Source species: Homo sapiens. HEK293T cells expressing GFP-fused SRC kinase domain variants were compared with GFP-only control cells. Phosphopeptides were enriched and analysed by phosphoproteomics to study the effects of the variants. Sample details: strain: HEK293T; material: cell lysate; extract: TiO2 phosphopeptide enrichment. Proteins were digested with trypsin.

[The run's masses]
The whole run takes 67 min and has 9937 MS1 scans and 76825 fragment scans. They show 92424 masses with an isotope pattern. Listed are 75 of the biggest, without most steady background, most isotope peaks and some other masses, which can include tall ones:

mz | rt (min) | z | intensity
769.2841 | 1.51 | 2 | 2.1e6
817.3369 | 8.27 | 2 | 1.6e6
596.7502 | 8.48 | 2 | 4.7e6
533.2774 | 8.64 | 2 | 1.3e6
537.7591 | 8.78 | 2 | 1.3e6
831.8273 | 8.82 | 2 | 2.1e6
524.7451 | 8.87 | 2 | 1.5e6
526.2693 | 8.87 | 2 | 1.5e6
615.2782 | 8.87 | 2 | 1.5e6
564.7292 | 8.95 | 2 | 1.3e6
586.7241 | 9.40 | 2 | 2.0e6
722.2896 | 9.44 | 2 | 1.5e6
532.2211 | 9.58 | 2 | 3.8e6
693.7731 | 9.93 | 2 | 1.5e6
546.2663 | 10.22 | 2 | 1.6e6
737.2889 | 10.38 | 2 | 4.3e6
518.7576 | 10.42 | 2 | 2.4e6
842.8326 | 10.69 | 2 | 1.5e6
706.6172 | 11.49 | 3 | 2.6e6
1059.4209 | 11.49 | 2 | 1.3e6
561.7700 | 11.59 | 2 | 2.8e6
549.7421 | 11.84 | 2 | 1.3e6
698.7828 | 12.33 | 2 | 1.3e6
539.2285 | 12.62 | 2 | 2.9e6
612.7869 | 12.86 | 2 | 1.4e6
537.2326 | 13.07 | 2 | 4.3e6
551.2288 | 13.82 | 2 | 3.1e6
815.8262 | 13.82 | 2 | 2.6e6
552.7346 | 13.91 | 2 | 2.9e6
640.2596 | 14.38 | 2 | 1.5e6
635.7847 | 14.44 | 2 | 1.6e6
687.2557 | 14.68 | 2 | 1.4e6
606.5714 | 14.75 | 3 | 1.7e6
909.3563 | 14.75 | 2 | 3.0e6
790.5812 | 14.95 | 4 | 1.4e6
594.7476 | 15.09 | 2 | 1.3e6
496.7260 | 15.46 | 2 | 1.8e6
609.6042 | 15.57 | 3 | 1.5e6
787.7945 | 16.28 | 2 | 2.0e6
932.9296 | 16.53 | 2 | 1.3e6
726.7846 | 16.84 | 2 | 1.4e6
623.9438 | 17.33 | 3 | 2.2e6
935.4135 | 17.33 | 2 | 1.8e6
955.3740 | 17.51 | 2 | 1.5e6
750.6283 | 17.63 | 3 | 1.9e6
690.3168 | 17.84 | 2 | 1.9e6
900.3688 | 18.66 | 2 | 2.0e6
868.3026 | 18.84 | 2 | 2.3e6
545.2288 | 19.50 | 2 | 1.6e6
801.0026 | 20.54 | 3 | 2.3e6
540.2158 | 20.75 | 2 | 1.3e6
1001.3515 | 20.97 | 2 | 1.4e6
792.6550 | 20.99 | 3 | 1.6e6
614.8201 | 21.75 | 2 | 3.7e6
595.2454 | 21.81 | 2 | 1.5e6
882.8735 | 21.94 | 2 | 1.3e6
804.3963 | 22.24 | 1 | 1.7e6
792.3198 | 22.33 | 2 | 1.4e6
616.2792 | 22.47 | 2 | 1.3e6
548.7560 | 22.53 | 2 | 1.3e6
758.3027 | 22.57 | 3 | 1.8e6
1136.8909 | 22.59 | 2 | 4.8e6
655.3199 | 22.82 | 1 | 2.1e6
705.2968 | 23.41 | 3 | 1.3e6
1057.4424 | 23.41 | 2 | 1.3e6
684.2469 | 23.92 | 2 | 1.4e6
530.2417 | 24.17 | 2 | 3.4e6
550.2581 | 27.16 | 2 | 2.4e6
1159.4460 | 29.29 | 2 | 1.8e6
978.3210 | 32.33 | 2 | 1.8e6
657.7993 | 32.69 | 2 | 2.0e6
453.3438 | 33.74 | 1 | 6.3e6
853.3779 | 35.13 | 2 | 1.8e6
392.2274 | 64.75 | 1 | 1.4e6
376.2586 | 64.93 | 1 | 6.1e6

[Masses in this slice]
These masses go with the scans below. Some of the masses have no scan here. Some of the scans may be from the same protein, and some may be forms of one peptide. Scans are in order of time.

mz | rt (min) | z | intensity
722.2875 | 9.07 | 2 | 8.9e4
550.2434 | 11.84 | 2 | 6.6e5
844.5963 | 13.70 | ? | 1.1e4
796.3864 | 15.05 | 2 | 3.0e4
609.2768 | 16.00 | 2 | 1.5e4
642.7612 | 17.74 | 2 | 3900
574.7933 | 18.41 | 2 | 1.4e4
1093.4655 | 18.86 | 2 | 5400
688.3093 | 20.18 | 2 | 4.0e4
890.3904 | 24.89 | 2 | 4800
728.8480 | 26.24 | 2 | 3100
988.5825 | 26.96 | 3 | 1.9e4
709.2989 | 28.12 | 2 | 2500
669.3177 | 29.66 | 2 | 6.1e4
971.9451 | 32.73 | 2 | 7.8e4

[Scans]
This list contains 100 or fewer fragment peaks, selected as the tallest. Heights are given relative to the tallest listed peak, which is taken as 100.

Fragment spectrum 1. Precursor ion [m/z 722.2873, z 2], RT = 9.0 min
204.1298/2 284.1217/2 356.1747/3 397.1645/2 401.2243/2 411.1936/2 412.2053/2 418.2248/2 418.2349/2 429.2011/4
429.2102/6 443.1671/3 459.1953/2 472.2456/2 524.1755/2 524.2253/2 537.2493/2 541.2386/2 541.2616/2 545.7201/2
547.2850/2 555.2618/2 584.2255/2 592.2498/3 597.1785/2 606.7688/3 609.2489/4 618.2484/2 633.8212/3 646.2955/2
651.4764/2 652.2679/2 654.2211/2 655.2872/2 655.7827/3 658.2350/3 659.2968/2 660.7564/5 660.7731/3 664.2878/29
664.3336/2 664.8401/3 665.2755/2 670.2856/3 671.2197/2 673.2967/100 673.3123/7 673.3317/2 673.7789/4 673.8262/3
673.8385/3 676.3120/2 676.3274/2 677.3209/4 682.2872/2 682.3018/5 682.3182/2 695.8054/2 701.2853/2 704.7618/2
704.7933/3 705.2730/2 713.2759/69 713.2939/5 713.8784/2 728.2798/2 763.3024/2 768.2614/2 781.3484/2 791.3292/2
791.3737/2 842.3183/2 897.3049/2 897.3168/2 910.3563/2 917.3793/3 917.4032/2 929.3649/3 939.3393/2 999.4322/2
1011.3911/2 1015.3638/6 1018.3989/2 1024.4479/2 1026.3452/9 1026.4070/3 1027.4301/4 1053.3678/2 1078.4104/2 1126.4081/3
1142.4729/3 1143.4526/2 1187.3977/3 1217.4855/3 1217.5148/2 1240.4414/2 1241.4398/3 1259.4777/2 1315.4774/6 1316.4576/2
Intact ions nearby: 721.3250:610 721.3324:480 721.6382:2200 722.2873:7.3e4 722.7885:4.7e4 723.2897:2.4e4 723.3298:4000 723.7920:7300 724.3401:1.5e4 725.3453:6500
Proposed peptide: KGAGDGS[Phospho]DEEVDGK
Confidence: confident
Source protein: Myosin-9 (MYH9, P35579)
Fragment assignments:
m/z 411.1936: b5-H2O
m/z 418.2248: y4
m/z 429.2102: b5
m/z 459.1953: y9-H3PO4(2+)
m/z 555.2618: b7-H3PO4
m/z 609.2489: y13-H3PO4(2+)
m/z 658.2350: y13(2+)
m/z 659.2968: y6-NH3
m/z 670.2856: b8-H3PO4
m/z 673.2967: precursor-H3PO4(2+)
m/z 676.3120: y6
m/z 713.2759: precursor-H2O(2+)
m/z 768.2614: b8
m/z 791.3292: y7
m/z 897.3049: b9
m/z 917.3793: y9-H3PO4
m/z 1015.3638: y9
m/z 1026.3452: b10
m/z 1027.4301: b11-H3PO4
m/z 1142.4729: b12-H3PO4
m/z 1187.3977: y11
m/z 1217.4855: y13-H3PO4
m/z 1240.4414: b12
m/z 1241.4398: y12-NH3
m/z 1315.4774: y13

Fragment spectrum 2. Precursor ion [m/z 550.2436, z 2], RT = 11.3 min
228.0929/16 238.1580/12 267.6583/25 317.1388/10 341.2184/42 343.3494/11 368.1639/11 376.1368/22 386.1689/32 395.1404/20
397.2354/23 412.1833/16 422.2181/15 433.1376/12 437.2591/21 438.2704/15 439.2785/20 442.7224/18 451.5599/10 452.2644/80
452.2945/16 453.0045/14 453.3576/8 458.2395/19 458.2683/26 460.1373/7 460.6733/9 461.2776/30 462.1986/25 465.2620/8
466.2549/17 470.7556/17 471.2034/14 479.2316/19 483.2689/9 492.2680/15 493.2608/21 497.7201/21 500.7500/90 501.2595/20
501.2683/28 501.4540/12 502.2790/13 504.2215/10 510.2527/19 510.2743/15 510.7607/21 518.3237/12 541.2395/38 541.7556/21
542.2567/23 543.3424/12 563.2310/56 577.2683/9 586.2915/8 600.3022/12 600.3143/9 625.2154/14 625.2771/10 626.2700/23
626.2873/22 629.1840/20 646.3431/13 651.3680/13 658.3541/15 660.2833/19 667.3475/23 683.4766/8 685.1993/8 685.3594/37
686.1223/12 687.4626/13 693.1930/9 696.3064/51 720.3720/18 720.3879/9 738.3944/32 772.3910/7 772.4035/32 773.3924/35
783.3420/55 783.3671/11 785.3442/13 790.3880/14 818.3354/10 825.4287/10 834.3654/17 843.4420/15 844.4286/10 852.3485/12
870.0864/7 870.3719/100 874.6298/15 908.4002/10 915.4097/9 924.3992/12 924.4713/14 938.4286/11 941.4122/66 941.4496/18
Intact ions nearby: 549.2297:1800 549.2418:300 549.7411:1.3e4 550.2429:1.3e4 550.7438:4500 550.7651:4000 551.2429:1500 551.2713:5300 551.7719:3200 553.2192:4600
Proposed peptide: SAASSAS[Phospho]PVSR
Confidence: confident
Source protein: DNA repair protein XRCC1 (XRCC1, P18887)
Fragment assignments:
m/z 386.1689: b5-H2O
m/z 422.2181: y9-H3PO4(2+)
m/z 458.2683: y4
m/z 462.1986: y9-H2O(2+)
m/z 471.2034: y9(2+)
m/z 497.7201: y10-H2O(2+)
m/z 501.2595: precursor-H3PO4(2+)
m/z 541.2395: precursor-H2O(2+)
m/z 625.2771: y5
m/z 685.3594: y7-H3PO4
m/z 696.3064: y6
m/z 772.3910: y8-H3PO4
m/z 783.3420: y7
m/z 843.4420: y9-H3PO4
m/z 852.3485: y8-H2O
m/z 870.3719: y8
m/z 924.3992: y9-NH3
m/z 941.4122: y9

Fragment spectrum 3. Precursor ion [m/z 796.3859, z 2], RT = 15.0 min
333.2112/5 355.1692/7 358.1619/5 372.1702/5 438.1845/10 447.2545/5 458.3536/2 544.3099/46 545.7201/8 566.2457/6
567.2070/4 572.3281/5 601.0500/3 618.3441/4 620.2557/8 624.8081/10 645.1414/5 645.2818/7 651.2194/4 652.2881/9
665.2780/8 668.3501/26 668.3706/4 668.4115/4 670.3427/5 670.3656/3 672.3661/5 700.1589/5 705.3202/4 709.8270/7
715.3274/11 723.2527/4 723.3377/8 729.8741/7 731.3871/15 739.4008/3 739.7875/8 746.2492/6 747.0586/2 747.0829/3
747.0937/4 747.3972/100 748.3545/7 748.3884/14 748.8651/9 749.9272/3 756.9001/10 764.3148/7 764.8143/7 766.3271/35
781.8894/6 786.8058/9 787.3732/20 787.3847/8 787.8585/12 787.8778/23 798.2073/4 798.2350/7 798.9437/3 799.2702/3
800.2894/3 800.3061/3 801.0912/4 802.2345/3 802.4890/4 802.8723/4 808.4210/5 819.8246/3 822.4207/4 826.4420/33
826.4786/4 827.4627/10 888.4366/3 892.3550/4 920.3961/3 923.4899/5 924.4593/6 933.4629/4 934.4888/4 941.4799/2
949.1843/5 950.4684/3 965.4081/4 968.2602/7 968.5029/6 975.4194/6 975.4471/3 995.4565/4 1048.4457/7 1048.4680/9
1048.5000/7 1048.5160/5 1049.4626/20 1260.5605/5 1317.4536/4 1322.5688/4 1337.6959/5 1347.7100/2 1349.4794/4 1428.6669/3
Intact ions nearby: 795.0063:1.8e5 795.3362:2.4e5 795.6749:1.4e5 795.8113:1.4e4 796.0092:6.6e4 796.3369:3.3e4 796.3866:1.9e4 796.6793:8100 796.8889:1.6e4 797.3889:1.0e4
Proposed peptide: no reliable match

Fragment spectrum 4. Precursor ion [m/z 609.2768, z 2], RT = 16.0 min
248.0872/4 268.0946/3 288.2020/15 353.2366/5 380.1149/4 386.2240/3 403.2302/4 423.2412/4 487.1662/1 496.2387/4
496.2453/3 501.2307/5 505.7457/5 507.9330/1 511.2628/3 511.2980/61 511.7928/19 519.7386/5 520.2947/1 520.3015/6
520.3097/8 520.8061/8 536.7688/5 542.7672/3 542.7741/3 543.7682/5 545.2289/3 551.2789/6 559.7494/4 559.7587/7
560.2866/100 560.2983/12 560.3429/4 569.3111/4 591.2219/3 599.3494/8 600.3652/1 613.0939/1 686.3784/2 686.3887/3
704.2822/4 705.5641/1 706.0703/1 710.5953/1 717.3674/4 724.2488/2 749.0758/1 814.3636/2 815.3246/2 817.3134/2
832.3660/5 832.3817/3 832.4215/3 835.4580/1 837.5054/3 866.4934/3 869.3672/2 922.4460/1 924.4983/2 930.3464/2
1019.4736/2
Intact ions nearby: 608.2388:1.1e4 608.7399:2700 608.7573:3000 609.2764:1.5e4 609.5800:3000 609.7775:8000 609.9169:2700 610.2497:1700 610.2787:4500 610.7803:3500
Proposed peptide: KS[Phospho]RS[Phospho]PVDLR
Confidence: confident
Source protein: Serine/threonine-protein kinase PRP4 homolog (PRP4K, Q13523)
Fragment assignments:
m/z 288.2020: y2
m/z 403.2302: y3
m/z 496.2387: y8-H3PO4(2+)
m/z 545.2289: y8(2+)
m/z 560.2866: precursor-H3PO4(2+)
m/z 599.3494: y5
m/z 815.3246: b6
m/z 832.3660: b7-H3PO4
m/z 922.4460: y7
m/z 930.3464: b7

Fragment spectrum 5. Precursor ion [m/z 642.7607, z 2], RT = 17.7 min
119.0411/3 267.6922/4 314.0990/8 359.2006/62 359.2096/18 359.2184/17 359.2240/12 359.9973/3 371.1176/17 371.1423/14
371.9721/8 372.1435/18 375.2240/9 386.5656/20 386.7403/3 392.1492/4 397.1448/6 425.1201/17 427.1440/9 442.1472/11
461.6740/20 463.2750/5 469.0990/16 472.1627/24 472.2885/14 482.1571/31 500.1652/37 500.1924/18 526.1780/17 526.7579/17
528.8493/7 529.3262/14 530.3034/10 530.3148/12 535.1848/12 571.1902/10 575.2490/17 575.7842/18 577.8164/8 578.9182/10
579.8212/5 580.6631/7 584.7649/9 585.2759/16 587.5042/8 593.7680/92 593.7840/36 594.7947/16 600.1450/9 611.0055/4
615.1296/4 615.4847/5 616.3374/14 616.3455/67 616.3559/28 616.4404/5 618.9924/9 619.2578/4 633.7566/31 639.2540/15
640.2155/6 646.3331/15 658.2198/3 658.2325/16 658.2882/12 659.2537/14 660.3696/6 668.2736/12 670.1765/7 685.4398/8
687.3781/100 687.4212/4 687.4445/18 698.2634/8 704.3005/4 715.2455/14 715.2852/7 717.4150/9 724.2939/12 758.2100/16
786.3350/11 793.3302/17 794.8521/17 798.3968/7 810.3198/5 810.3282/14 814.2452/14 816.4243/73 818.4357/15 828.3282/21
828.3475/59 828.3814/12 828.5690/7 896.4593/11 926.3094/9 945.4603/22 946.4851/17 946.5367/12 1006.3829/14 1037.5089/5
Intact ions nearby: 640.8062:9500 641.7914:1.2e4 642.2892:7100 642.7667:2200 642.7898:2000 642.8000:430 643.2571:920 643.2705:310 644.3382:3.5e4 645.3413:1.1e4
Proposed peptide: GS[Phospho]DEEASGIPSR
Confidence: confident
Source protein: Suppressor of SWI4 1 homolog (PPAN, Q9NQ55)
Fragment assignments:
m/z 359.2006: y3
m/z 371.1176: b4-H3PO4
m/z 469.0990: b4
m/z 472.2885: y4
m/z 500.1652: b5-H3PO4
m/z 571.1902: b6-H3PO4
m/z 593.7680: precursor-H3PO4(2+)
m/z 616.3374: y6
m/z 633.7566: precursor-H2O(2+)
m/z 658.2325: b7-H3PO4
m/z 687.3781: y7
m/z 715.2455: b8-H3PO4
m/z 798.3968: y8-H2O
m/z 816.4243: y8
m/z 828.3282: b9-H3PO4
m/z 926.3094: b9
m/z 945.4603: y9

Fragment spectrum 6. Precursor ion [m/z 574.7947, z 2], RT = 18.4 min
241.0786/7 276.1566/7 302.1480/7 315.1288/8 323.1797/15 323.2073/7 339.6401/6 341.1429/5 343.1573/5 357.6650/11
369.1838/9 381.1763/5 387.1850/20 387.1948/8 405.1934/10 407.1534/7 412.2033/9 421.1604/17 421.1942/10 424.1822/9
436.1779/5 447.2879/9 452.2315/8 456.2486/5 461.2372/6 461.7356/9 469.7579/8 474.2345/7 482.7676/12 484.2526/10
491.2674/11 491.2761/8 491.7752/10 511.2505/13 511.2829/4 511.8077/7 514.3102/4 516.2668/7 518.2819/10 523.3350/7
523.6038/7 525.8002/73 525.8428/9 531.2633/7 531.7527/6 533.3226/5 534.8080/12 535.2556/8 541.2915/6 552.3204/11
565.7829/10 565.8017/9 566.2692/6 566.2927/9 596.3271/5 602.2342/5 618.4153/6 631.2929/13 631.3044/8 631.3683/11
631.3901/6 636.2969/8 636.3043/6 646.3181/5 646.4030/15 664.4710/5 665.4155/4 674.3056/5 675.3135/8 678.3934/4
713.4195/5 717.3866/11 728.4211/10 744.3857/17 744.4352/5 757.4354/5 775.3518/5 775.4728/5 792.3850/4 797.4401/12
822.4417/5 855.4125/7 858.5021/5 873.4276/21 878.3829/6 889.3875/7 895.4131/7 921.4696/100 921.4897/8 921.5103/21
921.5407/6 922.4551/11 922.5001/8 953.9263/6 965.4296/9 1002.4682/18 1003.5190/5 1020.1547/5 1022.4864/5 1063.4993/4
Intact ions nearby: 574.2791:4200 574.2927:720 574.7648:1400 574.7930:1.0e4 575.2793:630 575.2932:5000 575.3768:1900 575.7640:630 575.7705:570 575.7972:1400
Proposed peptide: PRS[Phospho]PILEEK
Confidence: confident
Source protein: Nucleosome-remodeling factor subunit BPTF (BPTF, Q12830)
Fragment assignments:
m/z 276.1566: y2
m/z 323.1797: b3-H3PO4
m/z 387.1850: y3-H2O
m/z 405.1934: y3
m/z 421.1604: b3
m/z 518.2819: y4
m/z 525.8002: precursor-H3PO4(2+)
m/z 533.3226: b5-H3PO4
m/z 565.7829: precursor-H2O(2+)
m/z 566.2692: precursor-NH3(2+)
m/z 631.2929: b5
m/z 631.3683: y5
m/z 646.4030: b6-H3PO4
m/z 728.4211: y6
m/z 744.3857: b6
m/z 797.4401: y7-H3PO4
m/z 855.4125: b7-H2O
m/z 873.4276: b7
m/z 878.3829: y7-NH3
m/z 895.4131: y7
m/z 1002.4682: b8

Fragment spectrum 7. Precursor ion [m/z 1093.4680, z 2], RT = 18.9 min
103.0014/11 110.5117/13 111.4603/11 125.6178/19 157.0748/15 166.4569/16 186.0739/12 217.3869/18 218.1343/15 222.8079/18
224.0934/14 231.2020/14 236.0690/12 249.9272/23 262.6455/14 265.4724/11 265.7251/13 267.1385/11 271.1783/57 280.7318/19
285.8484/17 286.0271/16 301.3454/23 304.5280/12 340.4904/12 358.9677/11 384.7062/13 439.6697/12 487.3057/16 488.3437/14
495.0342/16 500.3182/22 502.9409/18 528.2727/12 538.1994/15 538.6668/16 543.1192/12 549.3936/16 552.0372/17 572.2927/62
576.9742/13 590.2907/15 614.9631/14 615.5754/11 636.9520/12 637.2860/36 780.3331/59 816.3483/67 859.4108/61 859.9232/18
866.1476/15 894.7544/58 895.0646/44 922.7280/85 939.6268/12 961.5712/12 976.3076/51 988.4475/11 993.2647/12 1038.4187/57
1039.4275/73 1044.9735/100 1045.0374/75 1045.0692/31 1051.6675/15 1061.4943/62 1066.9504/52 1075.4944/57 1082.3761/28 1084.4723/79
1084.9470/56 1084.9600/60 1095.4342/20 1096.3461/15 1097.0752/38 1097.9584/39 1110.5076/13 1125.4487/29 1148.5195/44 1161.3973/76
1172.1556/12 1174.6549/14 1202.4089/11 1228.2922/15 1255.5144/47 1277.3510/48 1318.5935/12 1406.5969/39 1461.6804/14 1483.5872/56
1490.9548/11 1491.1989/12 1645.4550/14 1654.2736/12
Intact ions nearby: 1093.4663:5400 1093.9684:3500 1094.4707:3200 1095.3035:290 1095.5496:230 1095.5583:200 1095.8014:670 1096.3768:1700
Proposed peptide: LSVSSNDTQESGNSSGPS[Phospho]PGAK
Confidence: tentative
Competing matches: LSVSSNDTQESGNSS[Phospho]GPSPGAK (doubtful)
Too few site-determining ions to place the modification firmly.
Source protein: Brefeldin A-inhibited guanine nucleotide-exchange protein 1 (ARFGEF1, Q9Y6D6), if the peptide is right
Fragment assignments (first sequence):
m/z 780.3331: y8
m/z 1038.4187: y11
m/z 1039.4275: y11 M+1
m/z 1061.4943: b10
m/z 1084.4723: precursor-H2O(2+)
m/z 1084.9470: precursor-NH3(2+)
m/z 1125.4487: y12
m/z 1148.5195: b11
m/z 1406.5969: b14
m/z 1483.5872: y15

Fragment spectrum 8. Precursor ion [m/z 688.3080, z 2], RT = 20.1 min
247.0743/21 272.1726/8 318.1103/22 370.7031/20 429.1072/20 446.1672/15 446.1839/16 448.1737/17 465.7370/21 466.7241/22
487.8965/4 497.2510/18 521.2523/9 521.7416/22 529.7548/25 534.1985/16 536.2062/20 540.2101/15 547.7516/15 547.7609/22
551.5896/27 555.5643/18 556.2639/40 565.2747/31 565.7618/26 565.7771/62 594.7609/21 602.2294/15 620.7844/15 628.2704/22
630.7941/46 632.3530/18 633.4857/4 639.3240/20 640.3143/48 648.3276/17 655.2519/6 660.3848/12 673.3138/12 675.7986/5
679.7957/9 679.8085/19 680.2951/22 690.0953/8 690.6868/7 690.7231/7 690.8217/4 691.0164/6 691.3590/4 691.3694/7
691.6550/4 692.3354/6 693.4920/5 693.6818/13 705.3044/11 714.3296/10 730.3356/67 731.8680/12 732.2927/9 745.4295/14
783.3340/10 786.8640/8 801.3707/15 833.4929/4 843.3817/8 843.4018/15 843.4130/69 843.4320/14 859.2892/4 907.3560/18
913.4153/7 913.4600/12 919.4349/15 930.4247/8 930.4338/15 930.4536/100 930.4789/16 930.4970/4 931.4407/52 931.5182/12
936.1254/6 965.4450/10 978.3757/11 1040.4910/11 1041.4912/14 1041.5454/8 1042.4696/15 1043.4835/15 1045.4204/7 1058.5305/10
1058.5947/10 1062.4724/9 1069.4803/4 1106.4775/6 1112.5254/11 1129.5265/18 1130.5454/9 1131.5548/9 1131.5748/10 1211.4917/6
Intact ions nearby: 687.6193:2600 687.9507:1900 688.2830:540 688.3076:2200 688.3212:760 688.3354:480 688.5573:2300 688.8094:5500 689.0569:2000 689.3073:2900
Proposed peptide: DMAQSIY[Phospho]RPSK
Confidence: fairly confident
Competing matches: DMAQSIYRPS[Phospho]K (doubtful)
Too few site-determining ions to place the modification firmly.
Source protein: SNW domain-containing protein 1 (SNW1, Q13573)
Fragment assignments (first sequence):
m/z 247.0743: b2
m/z 318.1103: b3
m/z 446.1672: b4
m/z 529.7548: y8(2+)
m/z 556.2639: y9-H2O(2+)
m/z 565.2747: y9(2+)
m/z 628.2704: b6-H2O
m/z 630.7941: y10(2+)
m/z 639.3240: precursor-H3PO4(2+)
m/z 679.7957: precursor-NH3(2+)
m/z 730.3356: y5
m/z 843.4130: y6
m/z 913.4153: y7-NH3
m/z 930.4536: y7
m/z 1040.4910: y8-H2O
m/z 1041.4912: y8-NH3
m/z 1045.4204: b8
m/z 1112.5254: y9-NH3
m/z 1129.5265: y9
m/z 1211.4917: b10-H2O

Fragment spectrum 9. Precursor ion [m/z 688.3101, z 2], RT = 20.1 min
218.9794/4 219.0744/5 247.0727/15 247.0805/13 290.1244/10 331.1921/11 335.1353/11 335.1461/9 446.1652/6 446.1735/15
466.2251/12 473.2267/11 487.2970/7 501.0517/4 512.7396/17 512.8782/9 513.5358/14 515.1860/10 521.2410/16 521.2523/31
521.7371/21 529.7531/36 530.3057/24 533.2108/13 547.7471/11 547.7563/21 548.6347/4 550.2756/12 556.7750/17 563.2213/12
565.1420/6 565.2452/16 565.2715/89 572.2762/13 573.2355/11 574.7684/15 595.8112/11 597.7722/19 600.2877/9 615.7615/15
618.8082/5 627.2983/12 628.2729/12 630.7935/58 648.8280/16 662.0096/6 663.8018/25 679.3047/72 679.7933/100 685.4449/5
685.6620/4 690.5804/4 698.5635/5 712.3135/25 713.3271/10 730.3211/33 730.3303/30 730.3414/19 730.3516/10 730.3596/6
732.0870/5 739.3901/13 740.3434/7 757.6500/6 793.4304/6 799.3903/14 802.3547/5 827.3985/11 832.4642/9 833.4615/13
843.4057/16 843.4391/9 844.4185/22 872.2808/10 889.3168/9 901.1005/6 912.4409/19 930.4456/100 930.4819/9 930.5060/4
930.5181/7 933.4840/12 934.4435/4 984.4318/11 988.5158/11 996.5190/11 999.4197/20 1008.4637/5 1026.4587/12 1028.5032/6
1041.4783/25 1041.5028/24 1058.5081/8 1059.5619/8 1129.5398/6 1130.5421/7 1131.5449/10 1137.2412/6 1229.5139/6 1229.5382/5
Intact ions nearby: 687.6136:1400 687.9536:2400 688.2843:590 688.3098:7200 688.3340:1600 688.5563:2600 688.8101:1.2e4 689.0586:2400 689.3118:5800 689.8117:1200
Same precursor as scan 8 and at about the same time. Shared peaks include that scan's b4, y5, y6, y7, y8(2+), y9, y9(2+) and y10(2+).
Proposed peptide: DMAQSIY[Phospho]RPSK
Confidence: confident
Source protein: SNW domain-containing protein 1 (SNW1, Q13573)
Fragment assignments:
m/z 247.0727: b2
m/z 331.1921: y3
m/z 446.1735: b4
m/z 487.2970: y4
m/z 515.1860: b5-H2O
m/z 521.2410: y8-NH3(2+)
m/z 529.7531: y8(2+)
m/z 533.2108: b5
m/z 563.2213: b9-NH3(2+)
m/z 565.2715: y9(2+)
m/z 628.2729: b6-H2O
m/z 630.7935: y10(2+)
m/z 679.3047: precursor-H2O(2+)
m/z 679.7933: precursor-NH3(2+)
m/z 712.3135: y5-H2O
m/z 730.3303: y5
m/z 843.4057: y6
m/z 872.2808: b7-NH3
m/z 889.3168: b7
m/z 912.4409: y7-H2O
m/z 930.4456: y7
m/z 1041.4783: y8-NH3
m/z 1058.5081: y8
m/z 1129.5398: y9
m/z 1130.5421: y9 M+1
m/z 1131.5449: y9 M+2
m/z 1229.5139: b10

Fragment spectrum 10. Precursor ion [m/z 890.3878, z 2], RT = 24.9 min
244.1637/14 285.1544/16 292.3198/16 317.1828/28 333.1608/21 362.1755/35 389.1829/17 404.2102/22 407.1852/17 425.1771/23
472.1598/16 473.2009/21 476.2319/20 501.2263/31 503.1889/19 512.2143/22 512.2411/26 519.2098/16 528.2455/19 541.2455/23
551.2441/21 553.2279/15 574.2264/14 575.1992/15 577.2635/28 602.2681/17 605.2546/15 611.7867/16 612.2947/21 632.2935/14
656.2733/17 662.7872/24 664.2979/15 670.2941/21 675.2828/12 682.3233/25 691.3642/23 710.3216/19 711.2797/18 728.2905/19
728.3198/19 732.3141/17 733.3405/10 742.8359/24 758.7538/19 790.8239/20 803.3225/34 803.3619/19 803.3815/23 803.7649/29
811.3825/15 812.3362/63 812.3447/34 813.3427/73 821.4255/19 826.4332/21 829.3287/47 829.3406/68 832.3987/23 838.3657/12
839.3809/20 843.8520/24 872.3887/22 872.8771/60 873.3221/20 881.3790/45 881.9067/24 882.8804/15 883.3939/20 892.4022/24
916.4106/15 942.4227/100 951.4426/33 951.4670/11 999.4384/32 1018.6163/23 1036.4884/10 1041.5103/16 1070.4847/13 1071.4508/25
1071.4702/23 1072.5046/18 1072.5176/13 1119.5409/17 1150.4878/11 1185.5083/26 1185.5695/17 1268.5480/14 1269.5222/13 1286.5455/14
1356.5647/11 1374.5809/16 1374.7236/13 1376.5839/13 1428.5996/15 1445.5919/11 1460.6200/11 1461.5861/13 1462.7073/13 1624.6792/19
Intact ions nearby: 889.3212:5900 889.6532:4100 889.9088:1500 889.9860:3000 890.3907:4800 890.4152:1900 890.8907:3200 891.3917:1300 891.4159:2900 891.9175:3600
Proposed peptide: GVYSSTNELTTDST[Phospho]PK
Confidence: tentative
Competing matches: GVYSSTNELTTDS[Phospho]TPK (doubtful); GVYSSTNELTT[Phospho]DSTPK (doubtful)
Too few site-determining ions to place the modification firmly.
Source protein: NEDD4-binding protein 1 (N4BP1, O75113)
Fragment assignments (first sequence):
m/z 244.1637: y2
m/z 389.1829: b4-H2O
m/z 407.1852: b4
m/z 425.1771: y3
m/z 512.2143: y4
m/z 577.2635: b6-H2O
m/z 728.2905: y6
m/z 803.3225: y14-H2O(2+)
m/z 812.3447: y14(2+)
m/z 829.3287: y7
m/z 838.3657: b8
m/z 881.3790: precursor-H2O(2+)
m/z 942.4227: y8
m/z 951.4426: b9
m/z 1071.4702: y9
m/z 1185.5083: y10
m/z 1268.5480: b12
m/z 1269.5222: y11-NH3
m/z 1286.5455: y11
m/z 1356.5647: y12-NH3
m/z 1460.6200: y13

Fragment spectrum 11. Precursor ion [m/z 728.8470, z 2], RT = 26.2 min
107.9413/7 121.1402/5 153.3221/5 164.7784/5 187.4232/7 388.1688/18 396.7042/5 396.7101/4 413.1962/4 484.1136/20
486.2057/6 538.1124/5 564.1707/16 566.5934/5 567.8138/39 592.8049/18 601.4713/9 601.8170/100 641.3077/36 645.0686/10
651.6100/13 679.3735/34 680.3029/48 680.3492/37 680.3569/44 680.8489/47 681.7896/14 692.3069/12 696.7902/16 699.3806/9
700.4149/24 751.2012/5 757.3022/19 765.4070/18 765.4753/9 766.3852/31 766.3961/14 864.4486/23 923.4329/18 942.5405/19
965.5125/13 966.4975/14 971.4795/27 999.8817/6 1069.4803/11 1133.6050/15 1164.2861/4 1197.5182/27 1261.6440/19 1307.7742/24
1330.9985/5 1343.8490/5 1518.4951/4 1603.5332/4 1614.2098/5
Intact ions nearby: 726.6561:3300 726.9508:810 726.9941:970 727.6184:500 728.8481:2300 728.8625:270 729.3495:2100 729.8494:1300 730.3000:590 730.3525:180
Proposed peptide: VGS[Phospho]PATVTFQQNK
Confidence: fairly confident
Source protein: Nucleosome-remodeling factor subunit BPTF (BPTF, Q12830)
Fragment assignments:
m/z 601.8170: y11-H3PO4(2+)
m/z 692.3069: b7
m/z 864.4486: y7
m/z 965.5125: y8
m/z 1133.6050: y10

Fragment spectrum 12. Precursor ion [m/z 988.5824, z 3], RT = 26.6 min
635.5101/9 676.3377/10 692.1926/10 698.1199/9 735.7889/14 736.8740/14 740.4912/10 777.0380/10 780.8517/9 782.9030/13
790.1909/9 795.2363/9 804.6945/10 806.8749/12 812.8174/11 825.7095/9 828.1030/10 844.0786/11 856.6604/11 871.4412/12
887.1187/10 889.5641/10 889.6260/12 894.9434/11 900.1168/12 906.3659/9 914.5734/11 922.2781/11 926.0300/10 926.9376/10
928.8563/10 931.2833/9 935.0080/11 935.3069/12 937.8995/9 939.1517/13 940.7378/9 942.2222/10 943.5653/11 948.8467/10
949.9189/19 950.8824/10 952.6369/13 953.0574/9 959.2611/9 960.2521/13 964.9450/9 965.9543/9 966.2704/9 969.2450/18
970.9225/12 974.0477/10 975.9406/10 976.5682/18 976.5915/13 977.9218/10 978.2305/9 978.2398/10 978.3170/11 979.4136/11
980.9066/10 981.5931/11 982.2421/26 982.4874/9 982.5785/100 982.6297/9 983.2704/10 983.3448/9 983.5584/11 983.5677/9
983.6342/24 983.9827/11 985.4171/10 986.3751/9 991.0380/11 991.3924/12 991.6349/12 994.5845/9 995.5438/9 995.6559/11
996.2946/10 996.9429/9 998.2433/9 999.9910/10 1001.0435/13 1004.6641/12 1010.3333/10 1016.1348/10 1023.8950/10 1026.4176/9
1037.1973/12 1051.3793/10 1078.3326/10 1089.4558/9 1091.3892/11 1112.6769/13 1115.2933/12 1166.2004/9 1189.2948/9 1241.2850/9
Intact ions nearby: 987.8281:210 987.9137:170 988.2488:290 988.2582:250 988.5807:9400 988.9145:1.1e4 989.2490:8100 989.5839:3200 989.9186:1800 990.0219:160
Proposed peptide: not identified

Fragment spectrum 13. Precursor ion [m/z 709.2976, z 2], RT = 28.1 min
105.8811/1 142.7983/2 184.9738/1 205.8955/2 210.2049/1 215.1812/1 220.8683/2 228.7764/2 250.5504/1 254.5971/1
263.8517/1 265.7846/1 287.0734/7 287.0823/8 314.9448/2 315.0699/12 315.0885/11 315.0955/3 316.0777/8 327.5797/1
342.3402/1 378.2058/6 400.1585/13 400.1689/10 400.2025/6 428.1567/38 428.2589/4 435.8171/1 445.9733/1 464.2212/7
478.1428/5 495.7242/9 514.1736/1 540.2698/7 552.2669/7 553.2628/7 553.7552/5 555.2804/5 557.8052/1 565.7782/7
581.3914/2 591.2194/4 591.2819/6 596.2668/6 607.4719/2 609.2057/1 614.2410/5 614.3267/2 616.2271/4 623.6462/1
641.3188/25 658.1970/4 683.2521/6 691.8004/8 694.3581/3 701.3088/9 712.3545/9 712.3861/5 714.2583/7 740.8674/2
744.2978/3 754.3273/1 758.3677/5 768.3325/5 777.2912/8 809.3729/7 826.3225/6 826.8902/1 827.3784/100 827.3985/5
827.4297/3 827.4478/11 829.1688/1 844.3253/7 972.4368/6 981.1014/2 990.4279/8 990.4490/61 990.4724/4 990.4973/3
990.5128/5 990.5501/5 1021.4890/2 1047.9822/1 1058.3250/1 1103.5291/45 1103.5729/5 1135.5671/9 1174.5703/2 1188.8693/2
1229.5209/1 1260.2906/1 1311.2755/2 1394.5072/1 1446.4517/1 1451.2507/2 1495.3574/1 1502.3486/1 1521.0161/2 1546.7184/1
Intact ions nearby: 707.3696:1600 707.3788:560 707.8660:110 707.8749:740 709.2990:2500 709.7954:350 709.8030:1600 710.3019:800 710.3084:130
Proposed peptide: Y[Phospho]ALYDATYETK
Confidence: confident
Source protein: Cofilin-1 (CFL1, P23528) (or a close relative)
Fragment assignments:
m/z 287.0823: a2
m/z 315.0699: b2
m/z 400.1585: a3
m/z 428.1567: b3
m/z 495.7242: y8(2+)
m/z 540.2698: y4
m/z 552.2669: y9(2+)
m/z 591.2194: b4
m/z 641.3188: y5
m/z 712.3545: y6
m/z 777.2912: b6
m/z 809.3729: y7-H2O
m/z 827.3784: y7
m/z 972.4368: y8-H2O
m/z 990.4490: y8
m/z 1103.5291: y9
m/z 1174.5703: y10

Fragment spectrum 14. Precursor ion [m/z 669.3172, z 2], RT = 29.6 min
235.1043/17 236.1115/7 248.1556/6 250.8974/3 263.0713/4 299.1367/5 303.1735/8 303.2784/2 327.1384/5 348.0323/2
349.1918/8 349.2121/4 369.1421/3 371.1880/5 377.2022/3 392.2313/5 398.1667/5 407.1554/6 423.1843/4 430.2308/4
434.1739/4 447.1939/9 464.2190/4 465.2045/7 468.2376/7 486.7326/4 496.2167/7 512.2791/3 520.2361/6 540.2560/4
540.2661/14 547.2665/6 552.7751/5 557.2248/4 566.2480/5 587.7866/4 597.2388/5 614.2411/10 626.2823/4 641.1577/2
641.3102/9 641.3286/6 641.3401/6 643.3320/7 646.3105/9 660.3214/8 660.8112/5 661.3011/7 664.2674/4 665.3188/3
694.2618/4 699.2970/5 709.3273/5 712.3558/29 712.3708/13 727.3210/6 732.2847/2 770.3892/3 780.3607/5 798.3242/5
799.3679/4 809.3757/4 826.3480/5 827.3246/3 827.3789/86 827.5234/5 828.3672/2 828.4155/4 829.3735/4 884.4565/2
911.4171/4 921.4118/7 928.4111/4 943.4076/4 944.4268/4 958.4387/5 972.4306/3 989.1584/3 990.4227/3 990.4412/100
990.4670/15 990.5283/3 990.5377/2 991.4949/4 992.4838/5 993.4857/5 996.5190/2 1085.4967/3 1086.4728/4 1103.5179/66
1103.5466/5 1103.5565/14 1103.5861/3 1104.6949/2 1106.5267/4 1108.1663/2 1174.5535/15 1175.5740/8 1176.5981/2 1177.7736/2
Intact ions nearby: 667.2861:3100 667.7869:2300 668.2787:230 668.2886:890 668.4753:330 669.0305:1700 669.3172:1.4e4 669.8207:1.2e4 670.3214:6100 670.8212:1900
Relative to scan 13, this peptide measures about 79.96 Da lighter. The peaks in common include scan 13's y4, y5, y6, y7, y8, y9 and y10. Shifted by that mass: that scan's b2 to 235.1043.
Proposed peptide: YALYDATYETK
Confidence: confident
Source protein: Cofilin-1 (CFL1, P23528) (or a close relative)
Fragment assignments:
m/z 235.1043: b2
m/z 248.1556: y2
m/z 377.2022: y3
m/z 540.2661: y4
m/z 587.7866: y10(2+)
m/z 626.2823: b5
m/z 641.3102: y5
m/z 660.3214: precursor-H2O(2+)
m/z 660.8112: precursor-NH3(2+)
m/z 712.3558: y6
m/z 780.3607: b7-H2O
m/z 809.3757: y7-H2O
m/z 827.3789: y7
m/z 943.4076: b8-H2O
m/z 972.4306: y8-H2O
m/z 990.4412: y8
m/z 1085.4967: y9-H2O
m/z 1103.5179: y9
m/z 1174.5535: y10

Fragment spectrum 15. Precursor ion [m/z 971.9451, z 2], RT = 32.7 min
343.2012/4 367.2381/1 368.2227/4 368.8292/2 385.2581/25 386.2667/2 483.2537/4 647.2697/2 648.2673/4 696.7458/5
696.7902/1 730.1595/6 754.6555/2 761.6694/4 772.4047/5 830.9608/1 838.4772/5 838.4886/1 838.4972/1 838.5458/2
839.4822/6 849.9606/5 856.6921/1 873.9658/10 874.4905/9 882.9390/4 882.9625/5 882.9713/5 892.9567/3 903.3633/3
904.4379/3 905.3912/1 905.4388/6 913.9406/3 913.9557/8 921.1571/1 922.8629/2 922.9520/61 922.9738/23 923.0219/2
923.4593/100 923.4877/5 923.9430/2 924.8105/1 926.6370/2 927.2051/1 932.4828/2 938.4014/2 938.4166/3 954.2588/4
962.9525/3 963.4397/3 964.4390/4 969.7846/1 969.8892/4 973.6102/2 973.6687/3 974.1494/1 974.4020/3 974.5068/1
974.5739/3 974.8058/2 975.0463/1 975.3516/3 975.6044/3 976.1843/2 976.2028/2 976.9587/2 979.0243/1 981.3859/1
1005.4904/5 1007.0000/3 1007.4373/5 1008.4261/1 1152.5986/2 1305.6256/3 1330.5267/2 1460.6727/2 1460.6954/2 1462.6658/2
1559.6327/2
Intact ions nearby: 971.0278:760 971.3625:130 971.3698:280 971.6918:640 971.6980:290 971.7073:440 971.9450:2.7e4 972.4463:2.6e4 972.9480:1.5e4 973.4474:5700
Proposed peptide: TQLS[Phospho]QGRSS[Phospho]PQLDPLR
Confidence: tentative
Competing matches: TQLSQGRS[Phospho]S[Phospho]PQLDPLR (doubtful); T[Phospho]QLSQGRSS[Phospho]PQLDPLR (doubtful)
Too few site-determining ions to place the modification firmly.
Source protein: Protein LSM14 homolog A (LSM14A, Q8ND56)
Fragment assignments (first sequence):
m/z 343.2012: b3
m/z 368.2227: y3-NH3
m/z 385.2581: y3
m/z 483.2537: y4-NH3
m/z 838.4772: y7
m/z 922.9520: precursor-H3PO4(2+)
m/z 923.4593: precursor-H3PO4(2+) M+1
m/z 938.4166: b8
m/z 962.9525: precursor-H2O(2+)
m/z 963.4397: precursor-NH3(2+)
m/z 1005.4904: y8
m/z 1007.4373: b9-H3PO4
m/z 1305.6256: y11
m/z 1330.5267: b11
m/z 1460.6727: b13-H3PO4

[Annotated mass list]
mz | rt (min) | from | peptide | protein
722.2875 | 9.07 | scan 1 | KGAGDGS[Phospho]DEEVDGK | MYH9
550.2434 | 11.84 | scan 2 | SAASSAS[Phospho]PVSR | XRCC1
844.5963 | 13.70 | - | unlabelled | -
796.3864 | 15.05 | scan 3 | unlabelled | -
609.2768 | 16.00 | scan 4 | KS[Phospho]RS[Phospho]PVDLR | PRP4K
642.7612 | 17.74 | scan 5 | GS[Phospho]DEEASGIPSR | PPAN
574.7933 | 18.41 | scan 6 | PRS[Phospho]PILEEK | BPTF
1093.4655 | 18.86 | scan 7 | LSVSSNDTQESGNSSGPS[Phospho]PGAK (uncertain) | ARFGEF1, if the peptide is right
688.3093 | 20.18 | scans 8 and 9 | DMAQSIY[Phospho]RPSK | SNW1
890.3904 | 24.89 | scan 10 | GVYSSTNELTTDST[Phospho]PK (site uncertain) | N4BP1
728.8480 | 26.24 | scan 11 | VGS[Phospho]PATVTFQQNK | BPTF
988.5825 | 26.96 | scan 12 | unlabelled | -
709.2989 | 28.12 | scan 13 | Y[Phospho]ALYDATYETK | CFL1 (or a close relative)
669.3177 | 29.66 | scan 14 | YALYDATYETK | CFL1 (or a close relative)
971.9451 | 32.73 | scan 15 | TQLS[Phospho]QGRSS[Phospho]PQLDPLR (site uncertain) | LSM14A

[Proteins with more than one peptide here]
- Scans 6 and 11: 2 peptides of Nucleosome-remodeling factor subunit BPTF (BPTF, Q12830). These scans cover residues 214-222 and 2096-2108 of its 3046 residues.